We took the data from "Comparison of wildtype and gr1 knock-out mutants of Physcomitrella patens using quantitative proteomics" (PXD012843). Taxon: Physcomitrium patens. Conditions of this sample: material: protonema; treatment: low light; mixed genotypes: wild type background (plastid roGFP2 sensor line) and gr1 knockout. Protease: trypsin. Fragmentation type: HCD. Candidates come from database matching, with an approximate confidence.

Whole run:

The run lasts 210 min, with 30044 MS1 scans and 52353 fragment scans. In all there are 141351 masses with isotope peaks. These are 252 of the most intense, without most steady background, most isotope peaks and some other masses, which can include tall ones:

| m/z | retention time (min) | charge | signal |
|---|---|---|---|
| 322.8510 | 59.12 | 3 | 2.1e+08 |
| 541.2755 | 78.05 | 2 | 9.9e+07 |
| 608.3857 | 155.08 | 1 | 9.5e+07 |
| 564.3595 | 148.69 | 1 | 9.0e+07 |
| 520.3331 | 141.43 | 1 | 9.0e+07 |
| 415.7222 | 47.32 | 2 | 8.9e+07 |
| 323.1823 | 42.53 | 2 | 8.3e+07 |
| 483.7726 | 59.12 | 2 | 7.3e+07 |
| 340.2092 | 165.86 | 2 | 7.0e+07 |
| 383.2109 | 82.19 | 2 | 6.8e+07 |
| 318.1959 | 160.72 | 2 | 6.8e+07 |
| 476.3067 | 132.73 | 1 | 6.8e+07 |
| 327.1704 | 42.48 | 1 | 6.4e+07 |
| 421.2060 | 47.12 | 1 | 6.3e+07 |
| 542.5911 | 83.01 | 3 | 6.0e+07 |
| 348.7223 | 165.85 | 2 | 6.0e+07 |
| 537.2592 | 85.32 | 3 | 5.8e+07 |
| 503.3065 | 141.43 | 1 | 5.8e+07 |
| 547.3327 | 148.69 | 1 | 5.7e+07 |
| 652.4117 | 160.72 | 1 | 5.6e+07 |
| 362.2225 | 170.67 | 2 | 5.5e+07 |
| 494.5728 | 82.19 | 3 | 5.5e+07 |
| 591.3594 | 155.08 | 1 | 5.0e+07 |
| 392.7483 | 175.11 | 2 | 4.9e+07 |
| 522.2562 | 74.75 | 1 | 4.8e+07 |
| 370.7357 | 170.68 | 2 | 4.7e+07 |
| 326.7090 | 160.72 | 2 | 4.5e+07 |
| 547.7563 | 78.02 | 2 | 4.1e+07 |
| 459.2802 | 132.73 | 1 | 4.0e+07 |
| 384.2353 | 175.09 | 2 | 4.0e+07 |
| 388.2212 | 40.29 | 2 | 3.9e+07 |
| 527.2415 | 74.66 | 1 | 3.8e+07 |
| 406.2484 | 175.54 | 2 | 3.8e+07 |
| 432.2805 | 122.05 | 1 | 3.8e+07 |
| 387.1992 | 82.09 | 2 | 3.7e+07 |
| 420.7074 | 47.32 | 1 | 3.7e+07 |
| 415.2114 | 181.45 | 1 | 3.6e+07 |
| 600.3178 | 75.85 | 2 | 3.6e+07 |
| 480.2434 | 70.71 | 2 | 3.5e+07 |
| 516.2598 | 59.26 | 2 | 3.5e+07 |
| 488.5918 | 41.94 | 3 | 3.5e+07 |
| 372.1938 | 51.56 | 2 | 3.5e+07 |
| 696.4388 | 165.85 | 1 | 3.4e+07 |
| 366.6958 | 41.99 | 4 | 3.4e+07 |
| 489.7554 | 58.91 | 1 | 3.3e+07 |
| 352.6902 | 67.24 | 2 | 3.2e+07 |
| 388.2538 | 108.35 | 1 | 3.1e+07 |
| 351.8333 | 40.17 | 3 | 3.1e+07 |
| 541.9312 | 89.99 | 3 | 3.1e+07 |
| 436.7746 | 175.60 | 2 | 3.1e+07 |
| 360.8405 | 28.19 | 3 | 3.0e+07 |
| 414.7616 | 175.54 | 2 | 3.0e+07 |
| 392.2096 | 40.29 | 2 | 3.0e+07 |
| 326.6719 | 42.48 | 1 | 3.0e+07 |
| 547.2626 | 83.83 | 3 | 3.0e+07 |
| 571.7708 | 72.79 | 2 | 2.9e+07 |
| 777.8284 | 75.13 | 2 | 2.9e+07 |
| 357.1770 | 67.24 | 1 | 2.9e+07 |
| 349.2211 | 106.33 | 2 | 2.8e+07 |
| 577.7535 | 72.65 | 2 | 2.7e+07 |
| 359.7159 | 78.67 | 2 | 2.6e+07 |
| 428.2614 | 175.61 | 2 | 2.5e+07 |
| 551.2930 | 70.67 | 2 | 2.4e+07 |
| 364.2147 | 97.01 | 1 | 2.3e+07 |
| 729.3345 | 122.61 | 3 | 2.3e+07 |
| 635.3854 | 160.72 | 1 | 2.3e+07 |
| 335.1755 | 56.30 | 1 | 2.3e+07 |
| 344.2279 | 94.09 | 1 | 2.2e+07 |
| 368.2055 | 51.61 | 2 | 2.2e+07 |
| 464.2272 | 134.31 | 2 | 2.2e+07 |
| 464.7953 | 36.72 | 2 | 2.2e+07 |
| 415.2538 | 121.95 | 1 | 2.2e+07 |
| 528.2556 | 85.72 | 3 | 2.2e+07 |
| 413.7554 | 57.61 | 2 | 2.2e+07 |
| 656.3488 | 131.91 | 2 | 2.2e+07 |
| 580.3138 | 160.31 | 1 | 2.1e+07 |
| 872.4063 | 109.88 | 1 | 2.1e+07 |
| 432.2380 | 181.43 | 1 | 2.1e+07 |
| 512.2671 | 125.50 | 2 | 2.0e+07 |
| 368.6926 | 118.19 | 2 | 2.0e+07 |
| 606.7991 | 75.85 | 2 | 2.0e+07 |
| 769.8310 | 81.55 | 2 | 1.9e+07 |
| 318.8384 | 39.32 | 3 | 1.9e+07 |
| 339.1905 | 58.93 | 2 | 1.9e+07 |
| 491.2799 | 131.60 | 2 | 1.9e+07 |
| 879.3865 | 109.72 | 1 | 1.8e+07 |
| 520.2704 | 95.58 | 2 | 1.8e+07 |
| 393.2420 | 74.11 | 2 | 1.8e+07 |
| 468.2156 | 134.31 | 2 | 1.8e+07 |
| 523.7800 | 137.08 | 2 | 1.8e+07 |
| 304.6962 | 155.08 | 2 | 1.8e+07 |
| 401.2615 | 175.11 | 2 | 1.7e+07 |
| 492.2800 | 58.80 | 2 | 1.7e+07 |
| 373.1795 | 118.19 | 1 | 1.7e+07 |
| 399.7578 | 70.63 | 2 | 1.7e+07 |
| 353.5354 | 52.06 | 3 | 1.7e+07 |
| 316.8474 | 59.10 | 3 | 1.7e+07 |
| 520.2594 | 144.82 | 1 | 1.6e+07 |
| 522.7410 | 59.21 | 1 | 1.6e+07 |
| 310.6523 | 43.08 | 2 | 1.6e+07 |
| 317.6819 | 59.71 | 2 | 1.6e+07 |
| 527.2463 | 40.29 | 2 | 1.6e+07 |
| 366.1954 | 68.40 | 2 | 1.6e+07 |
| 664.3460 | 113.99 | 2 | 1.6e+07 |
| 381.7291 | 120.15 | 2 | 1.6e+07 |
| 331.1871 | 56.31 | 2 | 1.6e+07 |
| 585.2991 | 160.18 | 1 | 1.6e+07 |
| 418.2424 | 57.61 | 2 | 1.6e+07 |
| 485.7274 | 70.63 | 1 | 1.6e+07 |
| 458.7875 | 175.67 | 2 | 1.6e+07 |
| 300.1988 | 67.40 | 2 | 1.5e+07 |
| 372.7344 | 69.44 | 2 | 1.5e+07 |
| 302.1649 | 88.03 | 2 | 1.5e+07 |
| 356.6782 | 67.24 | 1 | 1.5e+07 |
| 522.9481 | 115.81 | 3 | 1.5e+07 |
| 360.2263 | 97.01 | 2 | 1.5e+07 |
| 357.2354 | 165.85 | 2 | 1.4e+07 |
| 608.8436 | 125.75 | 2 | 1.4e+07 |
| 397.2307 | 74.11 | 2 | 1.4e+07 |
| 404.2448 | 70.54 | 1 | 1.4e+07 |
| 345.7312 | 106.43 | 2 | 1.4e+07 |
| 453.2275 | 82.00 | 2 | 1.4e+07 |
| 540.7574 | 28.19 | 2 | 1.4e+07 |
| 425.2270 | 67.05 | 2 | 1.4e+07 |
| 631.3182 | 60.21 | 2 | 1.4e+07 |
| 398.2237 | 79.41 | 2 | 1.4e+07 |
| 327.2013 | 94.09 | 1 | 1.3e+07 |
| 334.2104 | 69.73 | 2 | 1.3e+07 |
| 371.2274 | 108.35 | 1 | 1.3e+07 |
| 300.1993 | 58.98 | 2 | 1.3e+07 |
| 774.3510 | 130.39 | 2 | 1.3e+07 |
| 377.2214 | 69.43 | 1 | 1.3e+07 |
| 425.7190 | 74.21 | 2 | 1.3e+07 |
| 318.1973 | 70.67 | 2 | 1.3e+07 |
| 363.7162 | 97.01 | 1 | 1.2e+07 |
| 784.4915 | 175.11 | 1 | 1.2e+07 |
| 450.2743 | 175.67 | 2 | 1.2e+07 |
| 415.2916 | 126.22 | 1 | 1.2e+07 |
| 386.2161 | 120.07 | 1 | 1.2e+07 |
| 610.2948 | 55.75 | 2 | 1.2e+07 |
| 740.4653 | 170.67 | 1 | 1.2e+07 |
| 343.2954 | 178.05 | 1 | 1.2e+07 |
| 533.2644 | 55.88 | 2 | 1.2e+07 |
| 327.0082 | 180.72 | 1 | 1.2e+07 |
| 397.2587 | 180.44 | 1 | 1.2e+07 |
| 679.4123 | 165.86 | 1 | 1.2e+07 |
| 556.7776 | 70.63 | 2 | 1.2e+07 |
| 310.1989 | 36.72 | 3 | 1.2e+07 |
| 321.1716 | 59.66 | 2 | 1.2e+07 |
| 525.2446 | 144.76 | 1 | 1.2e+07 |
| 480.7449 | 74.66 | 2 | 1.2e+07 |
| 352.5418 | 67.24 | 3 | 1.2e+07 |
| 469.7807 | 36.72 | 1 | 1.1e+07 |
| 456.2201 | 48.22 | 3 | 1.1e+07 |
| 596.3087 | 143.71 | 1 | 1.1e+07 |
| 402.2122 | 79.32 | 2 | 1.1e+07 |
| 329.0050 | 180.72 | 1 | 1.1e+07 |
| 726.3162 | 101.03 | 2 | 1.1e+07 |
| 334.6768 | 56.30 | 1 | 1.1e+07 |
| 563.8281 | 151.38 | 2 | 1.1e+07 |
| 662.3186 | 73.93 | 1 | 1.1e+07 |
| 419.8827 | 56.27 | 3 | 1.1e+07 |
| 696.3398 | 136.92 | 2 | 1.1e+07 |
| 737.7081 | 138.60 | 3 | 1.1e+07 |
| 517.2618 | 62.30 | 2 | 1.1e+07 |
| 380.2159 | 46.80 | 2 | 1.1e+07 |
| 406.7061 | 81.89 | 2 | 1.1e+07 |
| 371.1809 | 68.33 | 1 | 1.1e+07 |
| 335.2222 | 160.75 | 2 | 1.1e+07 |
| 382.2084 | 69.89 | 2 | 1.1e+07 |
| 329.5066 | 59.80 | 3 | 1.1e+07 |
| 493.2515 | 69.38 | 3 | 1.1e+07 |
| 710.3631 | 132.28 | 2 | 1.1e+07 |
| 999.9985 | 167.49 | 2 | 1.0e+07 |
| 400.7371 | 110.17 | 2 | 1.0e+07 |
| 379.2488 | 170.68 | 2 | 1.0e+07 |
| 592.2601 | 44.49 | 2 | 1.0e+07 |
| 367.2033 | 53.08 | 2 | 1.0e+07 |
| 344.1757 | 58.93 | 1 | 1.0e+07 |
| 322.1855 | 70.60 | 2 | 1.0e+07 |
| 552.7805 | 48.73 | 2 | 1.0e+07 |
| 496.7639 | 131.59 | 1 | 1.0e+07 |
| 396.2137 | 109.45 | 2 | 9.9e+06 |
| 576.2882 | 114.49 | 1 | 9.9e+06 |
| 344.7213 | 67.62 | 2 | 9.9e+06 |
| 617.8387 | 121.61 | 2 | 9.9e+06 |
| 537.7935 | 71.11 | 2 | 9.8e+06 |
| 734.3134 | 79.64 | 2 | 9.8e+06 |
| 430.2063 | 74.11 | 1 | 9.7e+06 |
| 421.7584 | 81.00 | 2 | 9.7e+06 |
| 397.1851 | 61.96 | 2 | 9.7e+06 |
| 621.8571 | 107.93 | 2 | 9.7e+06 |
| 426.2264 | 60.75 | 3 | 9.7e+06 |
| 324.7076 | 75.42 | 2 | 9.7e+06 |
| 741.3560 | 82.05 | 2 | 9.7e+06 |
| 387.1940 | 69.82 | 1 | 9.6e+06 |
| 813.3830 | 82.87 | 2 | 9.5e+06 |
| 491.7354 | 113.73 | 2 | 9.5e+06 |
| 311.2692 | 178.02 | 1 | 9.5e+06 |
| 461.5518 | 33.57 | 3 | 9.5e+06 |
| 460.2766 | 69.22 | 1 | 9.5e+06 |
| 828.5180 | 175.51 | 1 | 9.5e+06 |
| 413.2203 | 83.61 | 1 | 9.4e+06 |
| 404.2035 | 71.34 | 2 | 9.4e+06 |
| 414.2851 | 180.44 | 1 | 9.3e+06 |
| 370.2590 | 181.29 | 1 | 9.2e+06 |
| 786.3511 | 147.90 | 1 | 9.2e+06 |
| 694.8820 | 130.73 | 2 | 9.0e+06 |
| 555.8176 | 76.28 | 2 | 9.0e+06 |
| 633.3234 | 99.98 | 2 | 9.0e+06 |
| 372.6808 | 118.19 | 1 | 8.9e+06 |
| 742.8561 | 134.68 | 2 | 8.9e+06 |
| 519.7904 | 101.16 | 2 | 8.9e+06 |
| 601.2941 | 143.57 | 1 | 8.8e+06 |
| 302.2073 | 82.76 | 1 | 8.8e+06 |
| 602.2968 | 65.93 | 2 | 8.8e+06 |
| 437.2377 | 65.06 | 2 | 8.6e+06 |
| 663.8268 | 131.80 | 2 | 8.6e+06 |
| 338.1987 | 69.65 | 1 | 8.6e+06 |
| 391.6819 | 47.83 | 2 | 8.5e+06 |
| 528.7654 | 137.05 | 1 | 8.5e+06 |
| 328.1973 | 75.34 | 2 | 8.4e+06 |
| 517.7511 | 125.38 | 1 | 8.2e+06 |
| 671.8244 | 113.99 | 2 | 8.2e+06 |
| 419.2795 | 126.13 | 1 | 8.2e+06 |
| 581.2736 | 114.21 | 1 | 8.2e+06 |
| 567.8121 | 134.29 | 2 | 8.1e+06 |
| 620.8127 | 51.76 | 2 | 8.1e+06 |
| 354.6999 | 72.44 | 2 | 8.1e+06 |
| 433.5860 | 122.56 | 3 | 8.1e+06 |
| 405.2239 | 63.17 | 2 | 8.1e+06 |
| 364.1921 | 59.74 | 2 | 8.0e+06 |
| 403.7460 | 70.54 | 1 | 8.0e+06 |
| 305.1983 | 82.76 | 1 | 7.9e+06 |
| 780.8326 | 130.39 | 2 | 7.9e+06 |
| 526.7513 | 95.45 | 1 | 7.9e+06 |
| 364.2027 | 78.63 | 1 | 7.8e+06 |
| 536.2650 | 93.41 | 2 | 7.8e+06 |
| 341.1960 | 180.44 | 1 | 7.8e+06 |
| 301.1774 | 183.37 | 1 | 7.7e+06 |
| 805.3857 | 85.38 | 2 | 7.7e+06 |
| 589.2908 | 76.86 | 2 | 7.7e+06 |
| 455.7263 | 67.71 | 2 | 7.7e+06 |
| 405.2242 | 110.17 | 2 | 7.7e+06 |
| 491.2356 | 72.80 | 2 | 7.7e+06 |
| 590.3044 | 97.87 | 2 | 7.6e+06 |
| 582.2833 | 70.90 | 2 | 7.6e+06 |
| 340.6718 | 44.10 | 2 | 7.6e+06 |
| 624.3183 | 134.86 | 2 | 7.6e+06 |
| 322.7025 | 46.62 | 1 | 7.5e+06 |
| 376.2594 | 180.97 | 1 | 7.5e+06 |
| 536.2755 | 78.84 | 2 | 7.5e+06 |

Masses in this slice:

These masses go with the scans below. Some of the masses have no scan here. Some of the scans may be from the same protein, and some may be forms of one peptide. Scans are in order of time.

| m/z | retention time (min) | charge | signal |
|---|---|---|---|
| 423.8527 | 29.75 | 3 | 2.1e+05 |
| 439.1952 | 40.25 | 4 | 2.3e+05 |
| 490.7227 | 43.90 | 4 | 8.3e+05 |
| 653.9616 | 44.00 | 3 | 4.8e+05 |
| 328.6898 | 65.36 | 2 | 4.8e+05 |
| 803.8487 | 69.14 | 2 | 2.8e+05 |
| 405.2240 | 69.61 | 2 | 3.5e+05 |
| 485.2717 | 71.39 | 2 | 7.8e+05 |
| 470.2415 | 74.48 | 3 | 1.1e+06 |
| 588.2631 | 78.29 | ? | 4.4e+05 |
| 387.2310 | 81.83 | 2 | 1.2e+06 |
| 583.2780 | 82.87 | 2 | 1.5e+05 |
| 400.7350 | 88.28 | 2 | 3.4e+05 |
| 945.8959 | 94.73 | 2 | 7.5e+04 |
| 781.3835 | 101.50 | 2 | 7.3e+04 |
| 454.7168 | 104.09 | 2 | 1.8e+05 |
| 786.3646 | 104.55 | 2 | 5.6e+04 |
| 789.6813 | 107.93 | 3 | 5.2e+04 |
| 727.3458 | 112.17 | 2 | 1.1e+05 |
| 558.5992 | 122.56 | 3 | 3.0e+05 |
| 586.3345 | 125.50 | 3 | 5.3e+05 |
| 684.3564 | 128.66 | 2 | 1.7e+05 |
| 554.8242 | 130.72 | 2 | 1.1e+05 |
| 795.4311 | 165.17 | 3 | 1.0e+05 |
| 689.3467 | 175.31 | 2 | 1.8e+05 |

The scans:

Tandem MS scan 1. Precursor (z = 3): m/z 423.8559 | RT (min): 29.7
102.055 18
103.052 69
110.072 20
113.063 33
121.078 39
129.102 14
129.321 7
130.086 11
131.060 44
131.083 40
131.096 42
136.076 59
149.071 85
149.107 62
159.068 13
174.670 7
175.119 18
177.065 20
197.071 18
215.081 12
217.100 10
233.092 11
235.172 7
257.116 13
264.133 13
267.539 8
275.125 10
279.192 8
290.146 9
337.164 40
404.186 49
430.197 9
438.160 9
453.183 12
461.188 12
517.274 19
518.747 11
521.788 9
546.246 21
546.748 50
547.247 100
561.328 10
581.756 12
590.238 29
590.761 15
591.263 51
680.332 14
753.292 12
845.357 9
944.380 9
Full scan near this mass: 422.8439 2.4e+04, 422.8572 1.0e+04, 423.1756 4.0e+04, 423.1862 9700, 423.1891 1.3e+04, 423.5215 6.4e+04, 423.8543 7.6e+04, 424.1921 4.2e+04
Peptide: HHDAEYINDR [0.90]
Protein: HMA domain-containing protein (LOC112283669, A0A2K1KDZ1)
Annotated peaks:
  102.055 imm E
  110.072 imm H
  136.076 imm Y
  175.119 y1
  257.116 b2-H2O
  275.125 b2
  290.146 y2
  404.186 y3
  461.188 b4
  517.274 y4
  590.238 b5
  680.332 y5
  753.292 b6

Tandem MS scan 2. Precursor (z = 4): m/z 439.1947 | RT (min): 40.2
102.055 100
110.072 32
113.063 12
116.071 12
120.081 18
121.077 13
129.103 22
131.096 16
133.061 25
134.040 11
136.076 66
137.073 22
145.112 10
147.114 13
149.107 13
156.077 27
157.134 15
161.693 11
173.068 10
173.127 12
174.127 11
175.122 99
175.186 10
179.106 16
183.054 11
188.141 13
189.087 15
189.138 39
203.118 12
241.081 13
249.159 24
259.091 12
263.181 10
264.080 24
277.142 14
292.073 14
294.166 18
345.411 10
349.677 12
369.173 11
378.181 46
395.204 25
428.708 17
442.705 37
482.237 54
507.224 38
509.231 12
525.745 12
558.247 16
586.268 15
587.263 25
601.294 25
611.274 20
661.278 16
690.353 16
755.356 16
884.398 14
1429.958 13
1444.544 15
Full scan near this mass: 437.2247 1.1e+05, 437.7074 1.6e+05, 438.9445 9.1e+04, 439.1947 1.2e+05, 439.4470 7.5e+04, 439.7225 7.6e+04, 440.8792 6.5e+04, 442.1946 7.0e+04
Peptide: HRPSYGGEEEESGYR via the M+1 peak [0.99]
Protein: Uncharacterized protein (LOC112292478, A0A2K1JBL5)
Annotated peaks:
  102.055 imm E
  110.072 imm H
  136.076 imm Y
  175.122 y1
  277.142 b2-NH3
  294.166 b2
  349.677 b6²⁺
  369.173 b7-H2O²⁺
  378.181 b7²⁺
  395.204 y3
  442.705 b8²⁺
  482.237 y4
  507.224 b9²⁺
  611.274 y5
  755.356 b7
  884.398 b8

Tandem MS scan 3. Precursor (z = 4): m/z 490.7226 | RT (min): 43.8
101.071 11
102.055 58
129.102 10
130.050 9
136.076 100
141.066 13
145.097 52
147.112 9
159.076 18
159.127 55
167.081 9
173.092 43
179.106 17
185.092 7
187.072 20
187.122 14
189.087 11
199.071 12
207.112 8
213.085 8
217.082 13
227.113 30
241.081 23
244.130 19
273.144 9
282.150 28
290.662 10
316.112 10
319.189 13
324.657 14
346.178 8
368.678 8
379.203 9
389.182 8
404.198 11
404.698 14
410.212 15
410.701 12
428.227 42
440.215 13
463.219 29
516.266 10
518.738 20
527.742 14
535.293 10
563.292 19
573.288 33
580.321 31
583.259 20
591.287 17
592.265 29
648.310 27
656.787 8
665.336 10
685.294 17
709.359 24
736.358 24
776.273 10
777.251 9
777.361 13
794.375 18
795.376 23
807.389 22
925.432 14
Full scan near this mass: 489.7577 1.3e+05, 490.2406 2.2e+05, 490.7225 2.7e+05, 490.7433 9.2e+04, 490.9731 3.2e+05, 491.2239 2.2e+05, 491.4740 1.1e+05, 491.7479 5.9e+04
Peptide: SRPSYGEEESEEGGYRK [0.99]
Protein: Uncharacterized protein (LOC112292478, A0A2K1JBL5)
Annotated peaks:
  102.055 imm E
  129.102 y1-H2O
  136.076 imm Y
  147.112 y1
  159.076 int(GE-CO)
  167.081 int(PS-H2O)
  185.092 int(PS)
  187.072 int(GE)
  189.087 int(ES-CO)
  199.071 int(ES-H2O)
  217.082 int(ES)
  227.113 b2-NH3
  282.150 y5-NH3²⁺
  290.662 y5²⁺
  316.112 int(GEE)
  324.657 b6²⁺
  346.178 y6-H2O²⁺
  389.182 b7²⁺
  410.212 b4-H2O
  410.701 y7-H2O²⁺
  428.227 b4
  463.219 y8²⁺
  518.738 y9-H2O²⁺
  527.742 y9²⁺
  563.292 y5-NH3
  573.288 b5-H2O
  580.321 y5
  583.259 y10-H2O²⁺
  591.287 b5
  592.265 y10²⁺
  648.310 b6
  656.787 y11²⁺
  685.294 y12²⁺
  709.359 y6
  777.361 b7
  925.432 y8

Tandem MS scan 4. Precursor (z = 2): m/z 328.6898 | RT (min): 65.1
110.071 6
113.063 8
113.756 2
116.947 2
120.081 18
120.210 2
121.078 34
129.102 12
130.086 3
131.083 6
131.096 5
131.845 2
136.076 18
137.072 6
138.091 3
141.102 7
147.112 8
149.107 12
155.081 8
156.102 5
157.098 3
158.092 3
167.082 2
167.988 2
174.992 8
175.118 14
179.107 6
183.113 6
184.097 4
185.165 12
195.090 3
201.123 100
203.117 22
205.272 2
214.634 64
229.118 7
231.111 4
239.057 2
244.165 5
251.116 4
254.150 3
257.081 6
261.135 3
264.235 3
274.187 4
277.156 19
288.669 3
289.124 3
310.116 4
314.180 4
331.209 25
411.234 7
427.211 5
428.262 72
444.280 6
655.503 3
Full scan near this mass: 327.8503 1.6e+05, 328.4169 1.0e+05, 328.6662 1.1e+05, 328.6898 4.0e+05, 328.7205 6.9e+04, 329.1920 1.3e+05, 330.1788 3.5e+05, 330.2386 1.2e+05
Peptide: not identified

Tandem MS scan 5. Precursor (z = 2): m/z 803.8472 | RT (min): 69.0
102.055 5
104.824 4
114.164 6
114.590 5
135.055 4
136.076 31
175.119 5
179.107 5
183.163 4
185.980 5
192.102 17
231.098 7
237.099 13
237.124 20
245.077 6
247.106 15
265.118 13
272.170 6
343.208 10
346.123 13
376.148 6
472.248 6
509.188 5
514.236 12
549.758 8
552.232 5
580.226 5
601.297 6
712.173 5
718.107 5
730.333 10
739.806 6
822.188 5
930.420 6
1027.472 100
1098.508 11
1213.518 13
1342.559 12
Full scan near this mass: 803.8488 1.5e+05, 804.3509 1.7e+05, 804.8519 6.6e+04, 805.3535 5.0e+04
Peptide: YTEDAPAEEEEAPR [0.99]
Protein: Uncharacterized protein (LOC112292478, A0A2K1JBL5)
Annotated peaks:
  102.055 imm E
  136.076 imm Y
  175.119 y1
  231.098 int(TE)
  237.124 a2
  245.077 int(ED)
  247.106 b2-H2O
  265.118 b2
  272.170 y2
  343.208 y3
  346.123 int(TED)
  376.148 b3-H2O
  472.248 y4
  509.188 b4
  514.236 y9²⁺
  549.758 y10²⁺
  552.232 a5
  580.226 b5
  601.297 y5
  730.333 y6
  930.420 y8
  1027.472 y9
  1098.508 y10
  1213.518 y11
  1342.559 y12

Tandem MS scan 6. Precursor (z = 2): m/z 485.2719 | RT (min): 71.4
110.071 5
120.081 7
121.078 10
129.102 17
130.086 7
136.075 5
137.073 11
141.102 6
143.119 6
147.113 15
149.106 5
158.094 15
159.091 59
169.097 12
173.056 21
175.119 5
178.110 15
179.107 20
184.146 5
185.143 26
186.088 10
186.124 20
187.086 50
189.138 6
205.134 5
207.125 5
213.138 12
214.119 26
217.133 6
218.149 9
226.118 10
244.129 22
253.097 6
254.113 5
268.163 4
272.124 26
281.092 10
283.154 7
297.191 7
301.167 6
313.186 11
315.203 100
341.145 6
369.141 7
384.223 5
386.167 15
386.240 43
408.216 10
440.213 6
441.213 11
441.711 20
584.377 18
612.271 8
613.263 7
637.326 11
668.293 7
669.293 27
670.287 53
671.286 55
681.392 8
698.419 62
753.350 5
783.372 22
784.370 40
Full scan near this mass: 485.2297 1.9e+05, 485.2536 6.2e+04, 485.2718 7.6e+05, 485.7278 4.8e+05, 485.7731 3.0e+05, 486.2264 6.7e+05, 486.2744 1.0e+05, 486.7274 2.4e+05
Peptide: DGVNVVAPAK [0.99]
Protein: Germin-like protein (PpGLP2, Q5KSC4)
Annotated peaks:
  129.102 y1-H2O
  130.086 y1-NH3
  147.113 y1
  173.056 b2
  218.149 y2
  244.129 a3
  254.113 b3-H2O
  268.163 int(VAP)
  272.124 b3
  297.191 y3-H2O
  313.186 int(VNV)
  315.203 y3
  369.141 b4-NH3
  384.223 int(NVVA)
  386.167 b4
  386.240 y4
  584.377 y6
  637.326 b7-H2O
  681.392 y7-NH3
  698.419 y7

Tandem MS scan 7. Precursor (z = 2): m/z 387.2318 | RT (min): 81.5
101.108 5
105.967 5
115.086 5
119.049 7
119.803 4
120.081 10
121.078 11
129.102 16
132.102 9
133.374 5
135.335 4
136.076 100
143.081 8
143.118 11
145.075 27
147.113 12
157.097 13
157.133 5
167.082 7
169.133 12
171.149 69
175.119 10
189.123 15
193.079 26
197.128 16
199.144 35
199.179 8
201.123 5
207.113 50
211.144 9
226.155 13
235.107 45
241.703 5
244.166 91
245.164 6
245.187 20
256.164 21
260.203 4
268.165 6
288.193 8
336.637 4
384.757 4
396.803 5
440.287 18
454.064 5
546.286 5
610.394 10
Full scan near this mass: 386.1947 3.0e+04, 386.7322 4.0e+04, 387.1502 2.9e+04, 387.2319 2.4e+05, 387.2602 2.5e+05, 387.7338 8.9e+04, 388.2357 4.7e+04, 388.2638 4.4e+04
Peptide: YAVPVPK [0.95]
Protein: Uncharacterized protein (LOC112288675, A9SAR7)
Annotated peaks:
  101.108 imm K
  129.102 y1-H2O
  136.076 imm Y
  147.113 y1
  169.133 int(VP-CO)
  197.128 int(VP)
  207.113 a2
  226.155 y2-H2O
  235.107 b2
  244.166 y2
  268.165 int(AVP)
  440.287 y4
  610.394 y6

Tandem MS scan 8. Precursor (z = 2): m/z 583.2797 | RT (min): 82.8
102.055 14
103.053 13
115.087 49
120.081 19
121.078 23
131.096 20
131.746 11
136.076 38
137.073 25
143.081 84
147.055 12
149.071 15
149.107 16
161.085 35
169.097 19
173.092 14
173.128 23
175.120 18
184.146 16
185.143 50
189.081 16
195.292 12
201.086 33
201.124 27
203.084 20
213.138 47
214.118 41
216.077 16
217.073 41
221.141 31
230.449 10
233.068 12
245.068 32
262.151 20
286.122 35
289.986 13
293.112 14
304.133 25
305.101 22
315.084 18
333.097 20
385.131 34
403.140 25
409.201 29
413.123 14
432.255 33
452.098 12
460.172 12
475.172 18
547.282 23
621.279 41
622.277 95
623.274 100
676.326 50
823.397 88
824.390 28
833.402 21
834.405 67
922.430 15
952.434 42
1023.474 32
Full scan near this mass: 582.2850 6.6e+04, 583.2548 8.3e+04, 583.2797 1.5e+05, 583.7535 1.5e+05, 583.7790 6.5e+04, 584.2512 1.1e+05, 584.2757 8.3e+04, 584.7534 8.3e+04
Peptide: AAAEFEDAVSR [0.99]
Protein: Transaldolase (LOC112276454, A0A2K1IH05)
Annotated peaks:
  102.055 imm E
  115.087 a2
  120.081 imm F
  143.081 b2
  175.120 y1
  214.118 b3
  262.151 y2
  432.255 y4
  547.282 y5
  676.326 y6
  823.397 y7
  952.434 y8
  1023.474 y9

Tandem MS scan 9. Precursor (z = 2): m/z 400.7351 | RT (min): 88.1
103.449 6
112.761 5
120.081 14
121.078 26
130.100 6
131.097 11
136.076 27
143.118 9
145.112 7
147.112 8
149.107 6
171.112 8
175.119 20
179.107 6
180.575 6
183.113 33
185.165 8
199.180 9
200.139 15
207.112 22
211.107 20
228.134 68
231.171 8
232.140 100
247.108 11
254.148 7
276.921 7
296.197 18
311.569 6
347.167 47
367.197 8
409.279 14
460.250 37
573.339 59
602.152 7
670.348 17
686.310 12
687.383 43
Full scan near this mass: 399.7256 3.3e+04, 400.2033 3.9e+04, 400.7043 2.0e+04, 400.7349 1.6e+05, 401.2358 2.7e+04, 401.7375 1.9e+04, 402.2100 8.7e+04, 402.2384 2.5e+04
Peptide: LNLIDGR [0.99]
Protein: Ammonium transporter (LOC112274235, A9U3R5)
Annotated peaks:
  175.119 y1
  200.139 a2
  211.107 b2-NH3
  228.134 b2
  232.140 y2
  347.167 y3
  460.250 y4
  573.339 y5
  670.348 y6-NH3
  687.383 y6

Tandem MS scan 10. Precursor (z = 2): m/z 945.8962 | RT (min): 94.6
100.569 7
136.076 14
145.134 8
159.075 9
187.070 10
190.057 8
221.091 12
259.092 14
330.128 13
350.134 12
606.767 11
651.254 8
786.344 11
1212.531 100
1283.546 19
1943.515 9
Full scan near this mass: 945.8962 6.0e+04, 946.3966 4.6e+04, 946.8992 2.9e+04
Peptide: YGEEEAPAEEGGYGGYGR [0.90]
Protein: Uncharacterized protein (LOC112292478, A0A2K1JBL5)
Annotated peaks:
  136.076 imm Y
  159.075 int(GE-CO)
  187.070 int(GE)
  221.091 b2
  259.092 int(EE)
  330.128 int(EEA)
  350.134 b3
  606.767 y12²⁺
  786.344 y8
  1212.531 y12
  1283.546 y13

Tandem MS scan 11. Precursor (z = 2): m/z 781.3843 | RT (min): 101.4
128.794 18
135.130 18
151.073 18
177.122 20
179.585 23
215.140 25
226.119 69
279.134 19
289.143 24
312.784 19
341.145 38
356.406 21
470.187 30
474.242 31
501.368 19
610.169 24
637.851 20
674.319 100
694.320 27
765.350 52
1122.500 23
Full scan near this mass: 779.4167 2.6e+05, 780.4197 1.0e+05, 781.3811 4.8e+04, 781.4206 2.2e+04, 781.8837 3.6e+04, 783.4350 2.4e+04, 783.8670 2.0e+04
Peptide: ITPQDEIAGM[+15.9949]DVTR [0.80]
Protein: Ammonium transporter (LOC112274235, A9U3R5), if the peptide is right
Annotated peaks:
  215.140 b2
  341.145 int(PQD)
  470.187 int(PQDE)
  674.319 y12²⁺
  694.320 y6
  765.350 y7
  1122.500 y10

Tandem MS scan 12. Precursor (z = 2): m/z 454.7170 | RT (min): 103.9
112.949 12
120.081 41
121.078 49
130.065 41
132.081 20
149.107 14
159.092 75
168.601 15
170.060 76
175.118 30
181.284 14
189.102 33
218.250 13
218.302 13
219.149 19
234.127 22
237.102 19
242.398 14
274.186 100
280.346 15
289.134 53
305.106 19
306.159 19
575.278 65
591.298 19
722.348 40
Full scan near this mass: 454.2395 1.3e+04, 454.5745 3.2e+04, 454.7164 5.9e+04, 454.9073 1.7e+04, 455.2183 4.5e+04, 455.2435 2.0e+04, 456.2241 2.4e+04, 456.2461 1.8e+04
Peptide: WFGEDVR [0.80]
Protein: Phytanoyl-CoA dioxygenase (LOC112290019, A9SWG7), if the peptide is right
Annotated peaks:
  120.081 imm F
  159.092 imm W
  175.118 y1
  274.186 y2
  306.159 a2
  575.278 y5
  722.348 y6

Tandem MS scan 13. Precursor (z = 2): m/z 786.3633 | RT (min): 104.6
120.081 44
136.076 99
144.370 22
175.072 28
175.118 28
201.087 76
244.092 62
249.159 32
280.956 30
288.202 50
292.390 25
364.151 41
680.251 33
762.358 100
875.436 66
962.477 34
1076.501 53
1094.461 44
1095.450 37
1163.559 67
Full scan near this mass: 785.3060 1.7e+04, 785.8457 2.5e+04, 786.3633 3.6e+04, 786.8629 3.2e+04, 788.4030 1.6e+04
Peptide: SSSFSNSISEEEIR [0.99]
Protein: Phytanoyl-CoA dioxygenase (LOC112290019, A9SWG7)
Annotated peaks:
  120.081 imm F
  175.072 b2
  175.118 y1
  244.092 b3-H2O
  288.202 y2
  680.251 b7-NH3
  762.358 y6
  875.436 y7
  962.477 y8
  1076.501 y9
  1163.559 y10

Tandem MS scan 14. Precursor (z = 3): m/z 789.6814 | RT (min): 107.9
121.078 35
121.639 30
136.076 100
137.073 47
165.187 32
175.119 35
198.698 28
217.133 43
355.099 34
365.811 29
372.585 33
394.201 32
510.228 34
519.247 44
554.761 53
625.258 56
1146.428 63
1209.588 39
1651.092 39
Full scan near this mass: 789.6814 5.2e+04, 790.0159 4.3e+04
Peptide: SGYQRPYGQALDDYQDGYDR [0.90]
Protein: HMA domain-containing protein (LOC112283669, A0A2K1KDZ1)
Annotated peaks:
  136.076 imm Y
  175.119 y1
  510.228 y4
  519.247 b9²⁺
  554.761 b10²⁺
  625.258 y5
  1146.428 y9

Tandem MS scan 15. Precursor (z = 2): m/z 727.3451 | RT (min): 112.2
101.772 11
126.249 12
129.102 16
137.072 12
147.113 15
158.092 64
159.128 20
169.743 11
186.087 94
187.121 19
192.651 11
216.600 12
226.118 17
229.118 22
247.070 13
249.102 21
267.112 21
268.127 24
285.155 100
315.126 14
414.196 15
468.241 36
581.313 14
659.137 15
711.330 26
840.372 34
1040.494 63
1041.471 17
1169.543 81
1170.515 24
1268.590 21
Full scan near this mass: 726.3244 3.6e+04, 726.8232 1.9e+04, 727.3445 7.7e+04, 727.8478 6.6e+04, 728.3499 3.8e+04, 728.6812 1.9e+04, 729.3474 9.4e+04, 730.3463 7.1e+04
Peptide: NAVESLEQDTGYK [0.99]
Protein: TPM domain-containing protein (LOC112290500, A0A2K1JLJ4)
Annotated peaks:
  129.102 y1-H2O
  147.113 y1
  158.092 a2
  186.087 b2
  229.118 int(VE)
  268.127 b3-NH3
  285.155 b3
  414.196 b4
  468.241 y4
  711.330 y6
  840.372 y7
  1040.494 y9
  1169.543 y10
  1268.590 y11

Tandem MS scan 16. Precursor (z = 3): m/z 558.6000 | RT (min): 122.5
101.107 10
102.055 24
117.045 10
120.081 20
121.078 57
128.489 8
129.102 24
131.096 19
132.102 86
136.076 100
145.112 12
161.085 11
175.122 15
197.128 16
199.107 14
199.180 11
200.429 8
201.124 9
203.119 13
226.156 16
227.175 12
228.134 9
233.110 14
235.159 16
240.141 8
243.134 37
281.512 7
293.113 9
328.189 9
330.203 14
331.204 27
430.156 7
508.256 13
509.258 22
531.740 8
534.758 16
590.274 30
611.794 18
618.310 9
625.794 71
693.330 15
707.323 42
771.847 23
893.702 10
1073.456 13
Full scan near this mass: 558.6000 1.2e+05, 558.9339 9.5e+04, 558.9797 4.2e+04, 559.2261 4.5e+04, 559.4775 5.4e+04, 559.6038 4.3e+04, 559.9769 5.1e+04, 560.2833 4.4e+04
Peptide: KPEDFDRYQAYEL [0.85]
Protein: Chlorophyll a-b binding protein, chloroplastic (LOC112281732, A0A2K1KQ91)
Annotated peaks:
  101.107 a1
  102.055 imm E
  120.081 imm F
  132.102 y1
  136.076 imm Y
  226.156 b2
  243.134 y2-H2O
  293.113 int(YE)
  590.274 b9²⁺
  625.794 b10²⁺
  707.323 b11²⁺
  771.847 b12²⁺

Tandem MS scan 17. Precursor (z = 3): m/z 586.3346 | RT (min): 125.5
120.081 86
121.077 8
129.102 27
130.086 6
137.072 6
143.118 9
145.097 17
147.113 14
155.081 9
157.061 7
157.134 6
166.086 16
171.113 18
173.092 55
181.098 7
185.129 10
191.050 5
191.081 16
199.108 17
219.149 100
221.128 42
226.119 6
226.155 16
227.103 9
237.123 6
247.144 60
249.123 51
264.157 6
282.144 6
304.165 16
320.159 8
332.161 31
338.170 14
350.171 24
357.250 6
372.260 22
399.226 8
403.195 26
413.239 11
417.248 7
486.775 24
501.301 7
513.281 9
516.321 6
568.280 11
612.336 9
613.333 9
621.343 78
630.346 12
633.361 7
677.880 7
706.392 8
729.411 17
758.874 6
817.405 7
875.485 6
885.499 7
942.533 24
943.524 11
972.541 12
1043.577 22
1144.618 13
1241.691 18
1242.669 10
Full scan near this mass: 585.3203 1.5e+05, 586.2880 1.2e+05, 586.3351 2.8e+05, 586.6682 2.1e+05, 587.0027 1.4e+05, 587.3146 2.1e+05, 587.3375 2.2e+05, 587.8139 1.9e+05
Peptide: VFVGLPTTGGVVEEPKK [0.99]
Protein: Uncharacterized protein (LOC112288675, A9SAR7)
Annotated peaks:
  120.081 imm F
  129.102 y1-H2O
  130.086 y1-NH3
  143.118 int(GL-CO)
  147.113 y1
  171.113 int(GL)
  181.098 int(PT-H2O)
  199.108 int(PT)
  219.149 a2
  226.155 int(PK)
  227.103 int(EP)
  247.144 b2
  304.165 int(FVG)
  372.260 y3
  413.239 int(LPTT)
  417.248 int(FVGL)
  501.301 y4
  513.281 y10-H2O²⁺
  516.321 b5
  612.336 y5-H2O
  621.343 y12²⁺
  630.346 y5
  677.880 y13²⁺
  706.392 y14²⁺
  729.411 y6
  885.499 y8
  942.533 y9
  1043.577 y10
  1144.618 y11
  1241.691 y12
Probably co-isolated: SNPEIFEPLK (2+, m/z 587.31): y3 357.250, y5 633.361, y7 875.485, y8 972.541

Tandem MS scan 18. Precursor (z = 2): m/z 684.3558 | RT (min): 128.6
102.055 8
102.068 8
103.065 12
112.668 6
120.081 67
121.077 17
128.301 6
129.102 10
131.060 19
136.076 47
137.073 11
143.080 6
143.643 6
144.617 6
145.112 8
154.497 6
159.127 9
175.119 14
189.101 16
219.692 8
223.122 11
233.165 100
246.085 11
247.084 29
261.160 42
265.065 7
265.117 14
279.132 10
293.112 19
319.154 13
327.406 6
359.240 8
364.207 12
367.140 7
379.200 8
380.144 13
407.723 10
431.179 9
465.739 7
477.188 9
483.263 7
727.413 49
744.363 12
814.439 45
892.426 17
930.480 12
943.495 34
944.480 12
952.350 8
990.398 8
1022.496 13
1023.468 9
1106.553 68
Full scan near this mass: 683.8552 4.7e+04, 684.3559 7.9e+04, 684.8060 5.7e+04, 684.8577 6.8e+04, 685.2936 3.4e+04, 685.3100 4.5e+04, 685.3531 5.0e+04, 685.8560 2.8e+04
Peptide: FIYESPAAEIAR via the M+1 peak [0.99]
Protein: Phytanoyl-CoA dioxygenase (LOC112290019, A9SWG7)
Annotated peaks:
  102.055 imm E
  120.081 imm F
  136.076 imm Y
  143.080 int(AA)
  175.119 y1
  233.165 a2
  261.160 b2
  265.117 int(YE-CO)
  293.112 int(YE)
  359.240 y3
  364.207 y7²⁺
  380.144 int(YES)
  407.723 y8²⁺
  727.413 y7
  814.439 y8
  943.495 y9
  1106.553 y10

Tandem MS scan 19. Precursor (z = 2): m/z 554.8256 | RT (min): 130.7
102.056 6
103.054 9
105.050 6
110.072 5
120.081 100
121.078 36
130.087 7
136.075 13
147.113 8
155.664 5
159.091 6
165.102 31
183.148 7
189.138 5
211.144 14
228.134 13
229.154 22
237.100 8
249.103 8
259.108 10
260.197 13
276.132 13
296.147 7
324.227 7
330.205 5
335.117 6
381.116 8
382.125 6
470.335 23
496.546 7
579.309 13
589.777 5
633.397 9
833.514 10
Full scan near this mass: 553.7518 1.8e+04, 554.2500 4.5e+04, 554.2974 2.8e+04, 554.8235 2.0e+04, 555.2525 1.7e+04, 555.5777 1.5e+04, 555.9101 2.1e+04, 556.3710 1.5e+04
Peptide: FQTVYPIIK [0.99]
Protein: Uncharacterized protein (LOC112288944, A0A2K1JV90)
Annotated peaks:
  120.081 imm F
  130.087 y1-NH3
  136.075 imm Y
  147.113 y1
  183.148 int(PI-CO)
  211.144 int(PI)
  259.108 b2-NH3
  260.197 y2
  276.132 b2
  324.227 int(PII)
  470.335 y4
  633.397 y5
  833.514 y7

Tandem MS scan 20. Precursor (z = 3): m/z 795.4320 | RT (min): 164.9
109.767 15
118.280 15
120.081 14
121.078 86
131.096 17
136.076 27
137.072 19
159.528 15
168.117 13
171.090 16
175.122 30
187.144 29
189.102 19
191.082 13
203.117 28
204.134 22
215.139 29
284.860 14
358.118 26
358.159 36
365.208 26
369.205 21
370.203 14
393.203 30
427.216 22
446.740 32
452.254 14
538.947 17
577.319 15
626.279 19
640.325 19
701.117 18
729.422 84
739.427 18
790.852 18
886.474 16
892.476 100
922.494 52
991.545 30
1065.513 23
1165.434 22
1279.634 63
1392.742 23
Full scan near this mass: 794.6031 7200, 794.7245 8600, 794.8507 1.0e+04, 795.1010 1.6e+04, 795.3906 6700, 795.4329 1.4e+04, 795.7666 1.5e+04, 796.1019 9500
Peptide: TLTAVHEAVLEDLVYPSEIVGK via the M+1 peak [0.90]
Protein: 40S ribosomal protein S7 (LOC112276175, A0A2K1IJW1)
Annotated peaks:
  136.076 imm Y
  187.144 a2
  204.134 y2
  215.139 b2
  358.159 int(LED)
  365.208 y7²⁺
  427.216 int(PSEI)
  446.740 y8²⁺
  640.325 b12²⁺
  729.422 y7
  892.476 y8
  922.494 b9
  991.545 y9
  1279.634 b12
  1392.742 b13

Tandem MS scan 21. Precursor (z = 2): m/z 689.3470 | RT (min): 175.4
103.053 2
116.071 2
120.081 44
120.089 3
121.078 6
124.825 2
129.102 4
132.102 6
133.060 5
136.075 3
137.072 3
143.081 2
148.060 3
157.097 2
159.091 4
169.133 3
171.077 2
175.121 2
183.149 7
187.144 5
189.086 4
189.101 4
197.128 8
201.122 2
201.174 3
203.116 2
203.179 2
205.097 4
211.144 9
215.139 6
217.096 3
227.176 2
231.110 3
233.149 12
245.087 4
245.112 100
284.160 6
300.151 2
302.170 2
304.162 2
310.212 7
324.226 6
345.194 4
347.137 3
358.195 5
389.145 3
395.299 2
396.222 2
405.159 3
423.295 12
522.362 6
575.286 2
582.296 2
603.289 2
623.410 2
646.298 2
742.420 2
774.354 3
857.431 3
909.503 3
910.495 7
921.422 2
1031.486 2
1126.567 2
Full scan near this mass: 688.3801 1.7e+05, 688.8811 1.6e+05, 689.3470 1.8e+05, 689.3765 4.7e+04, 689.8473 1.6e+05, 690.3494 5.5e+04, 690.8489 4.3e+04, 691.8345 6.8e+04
Peptide: WAM[+15.9949]LGAAGFVLPE [0.99]
Protein: Chlorophyll a-b binding protein, chloroplastic (LOC112281732, A0A2K1KQ91)
Annotated peaks:
  120.081 imm F
  143.081 int(AA)
  148.060 y1
  159.091 imm W
  183.149 int(LP-CO)
  205.097 int(GF)
  211.144 int(LP)
  245.112 y2
  304.162 int(GFV)
  310.212 int(VLP)
  358.195 y3
  405.159 b3
  582.296 b6-CH4SO
  646.298 b6
  774.354 b8
  857.431 b9-CH4SO
  921.422 b9

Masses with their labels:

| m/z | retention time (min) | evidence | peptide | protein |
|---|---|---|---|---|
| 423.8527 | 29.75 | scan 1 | HHDAEYINDR | HMA domain-containing protein (A0A2K1KDZ1) |
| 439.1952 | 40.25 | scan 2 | HRPSYGGEEEESGYR via the M+1 peak | Uncharacterized protein (A0A2K1JBL5) |
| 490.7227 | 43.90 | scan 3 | SRPSYGEEESEEGGYRK | Uncharacterized protein (A0A2K1JBL5) |
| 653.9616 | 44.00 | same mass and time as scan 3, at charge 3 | SRPSYGEEESEEGGYRK | Uncharacterized protein (A0A2K1JBL5) |
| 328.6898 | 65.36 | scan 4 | unknown | - |
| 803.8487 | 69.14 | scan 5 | YTEDAPAEEEEAPR | Uncharacterized protein (A0A2K1JBL5) |
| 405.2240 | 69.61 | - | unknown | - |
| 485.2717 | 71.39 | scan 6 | DGVNVVAPAK | PpGLP2 |
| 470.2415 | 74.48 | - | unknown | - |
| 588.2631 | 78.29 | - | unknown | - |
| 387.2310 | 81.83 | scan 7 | YAVPVPK | Uncharacterized protein (A9SAR7) |
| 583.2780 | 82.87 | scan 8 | AAAEFEDAVSR | Transaldolase (A0A2K1IH05) |
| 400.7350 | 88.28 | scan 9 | LNLIDGR | Ammonium transporter (A9U3R5) |
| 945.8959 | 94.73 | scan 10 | YGEEEAPAEEGGYGGYGR | Uncharacterized protein (A0A2K1JBL5) |
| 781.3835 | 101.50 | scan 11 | ITPQDEIAGM[+15.9949]DVTR (uncertain) | Ammonium transporter (A9U3R5), if the peptide is right |
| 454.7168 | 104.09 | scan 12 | WFGEDVR (uncertain) | Phytanoyl-CoA dioxygenase (A9SWG7), if the peptide is right |
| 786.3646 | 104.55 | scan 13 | SSSFSNSISEEEIR | Phytanoyl-CoA dioxygenase (A9SWG7) |
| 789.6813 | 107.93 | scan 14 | SGYQRPYGQALDDYQDGYDR | HMA domain-containing protein (A0A2K1KDZ1) |
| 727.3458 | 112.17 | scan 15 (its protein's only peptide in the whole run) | NAVESLEQDTGYK | TPM domain-containing protein (A0A2K1JLJ4) (rests on one peptide) |
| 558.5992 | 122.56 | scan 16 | KPEDFDRYQAYEL | Chlorophyll a-b binding protein, chloroplastic (A0A2K1KQ91) |
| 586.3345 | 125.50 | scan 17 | VFVGLPTTGGVVEEPKK | Uncharacterized protein (A9SAR7) |
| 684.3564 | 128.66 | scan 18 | FIYESPAAEIAR via the M+1 peak | Phytanoyl-CoA dioxygenase (A9SWG7) |
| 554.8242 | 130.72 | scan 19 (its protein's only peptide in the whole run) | FQTVYPIIK | Uncharacterized protein (A0A2K1JV90) (rests on one peptide) |
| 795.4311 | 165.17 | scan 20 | TLTAVHEAVLEDLVYPSEIVGK via the M+1 peak | 40S ribosomal protein S7 (A0A2K1IJW1) |
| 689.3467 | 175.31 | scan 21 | WAM[+15.9949]LGAAGFVLPE | Chlorophyll a-b binding protein, chloroplastic (A0A2K1KQ91) |

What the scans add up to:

- Scans 1 and 14: 2 peptides of HMA domain-containing protein (LOC112283669, A0A2K1KDZ1). These scans cover residues 50-69 and 316-325 of its 372 residues.
- Scans 2, 3, 5 and 10: 4 peptides of Uncharacterized protein (LOC112292478, A0A2K1JBL5). These scans cover residues 104-118, 153-169, 269-286 and 321-334 of its 338 residues.
- Scans 7 and 17: 2 peptides of Uncharacterized protein (LOC112288675, A9SAR7). These scans cover residues 271-277 and 362-378 of its 379 residues.
- Scans 13 and 18: 2 peptides of Phytanoyl-CoA dioxygenase (LOC112290019, A9SWG7). These scans cover residues 30-43 and 108-119 of its 311 residues. Scan 12 may belong here too.
- Scans 16 and 21: 2 peptides of Chlorophyll a-b binding protein, chloroplastic (LOC112281732, A0A2K1KQ91). These scans cover residues 119-131 and 136-148 of its 299 residues.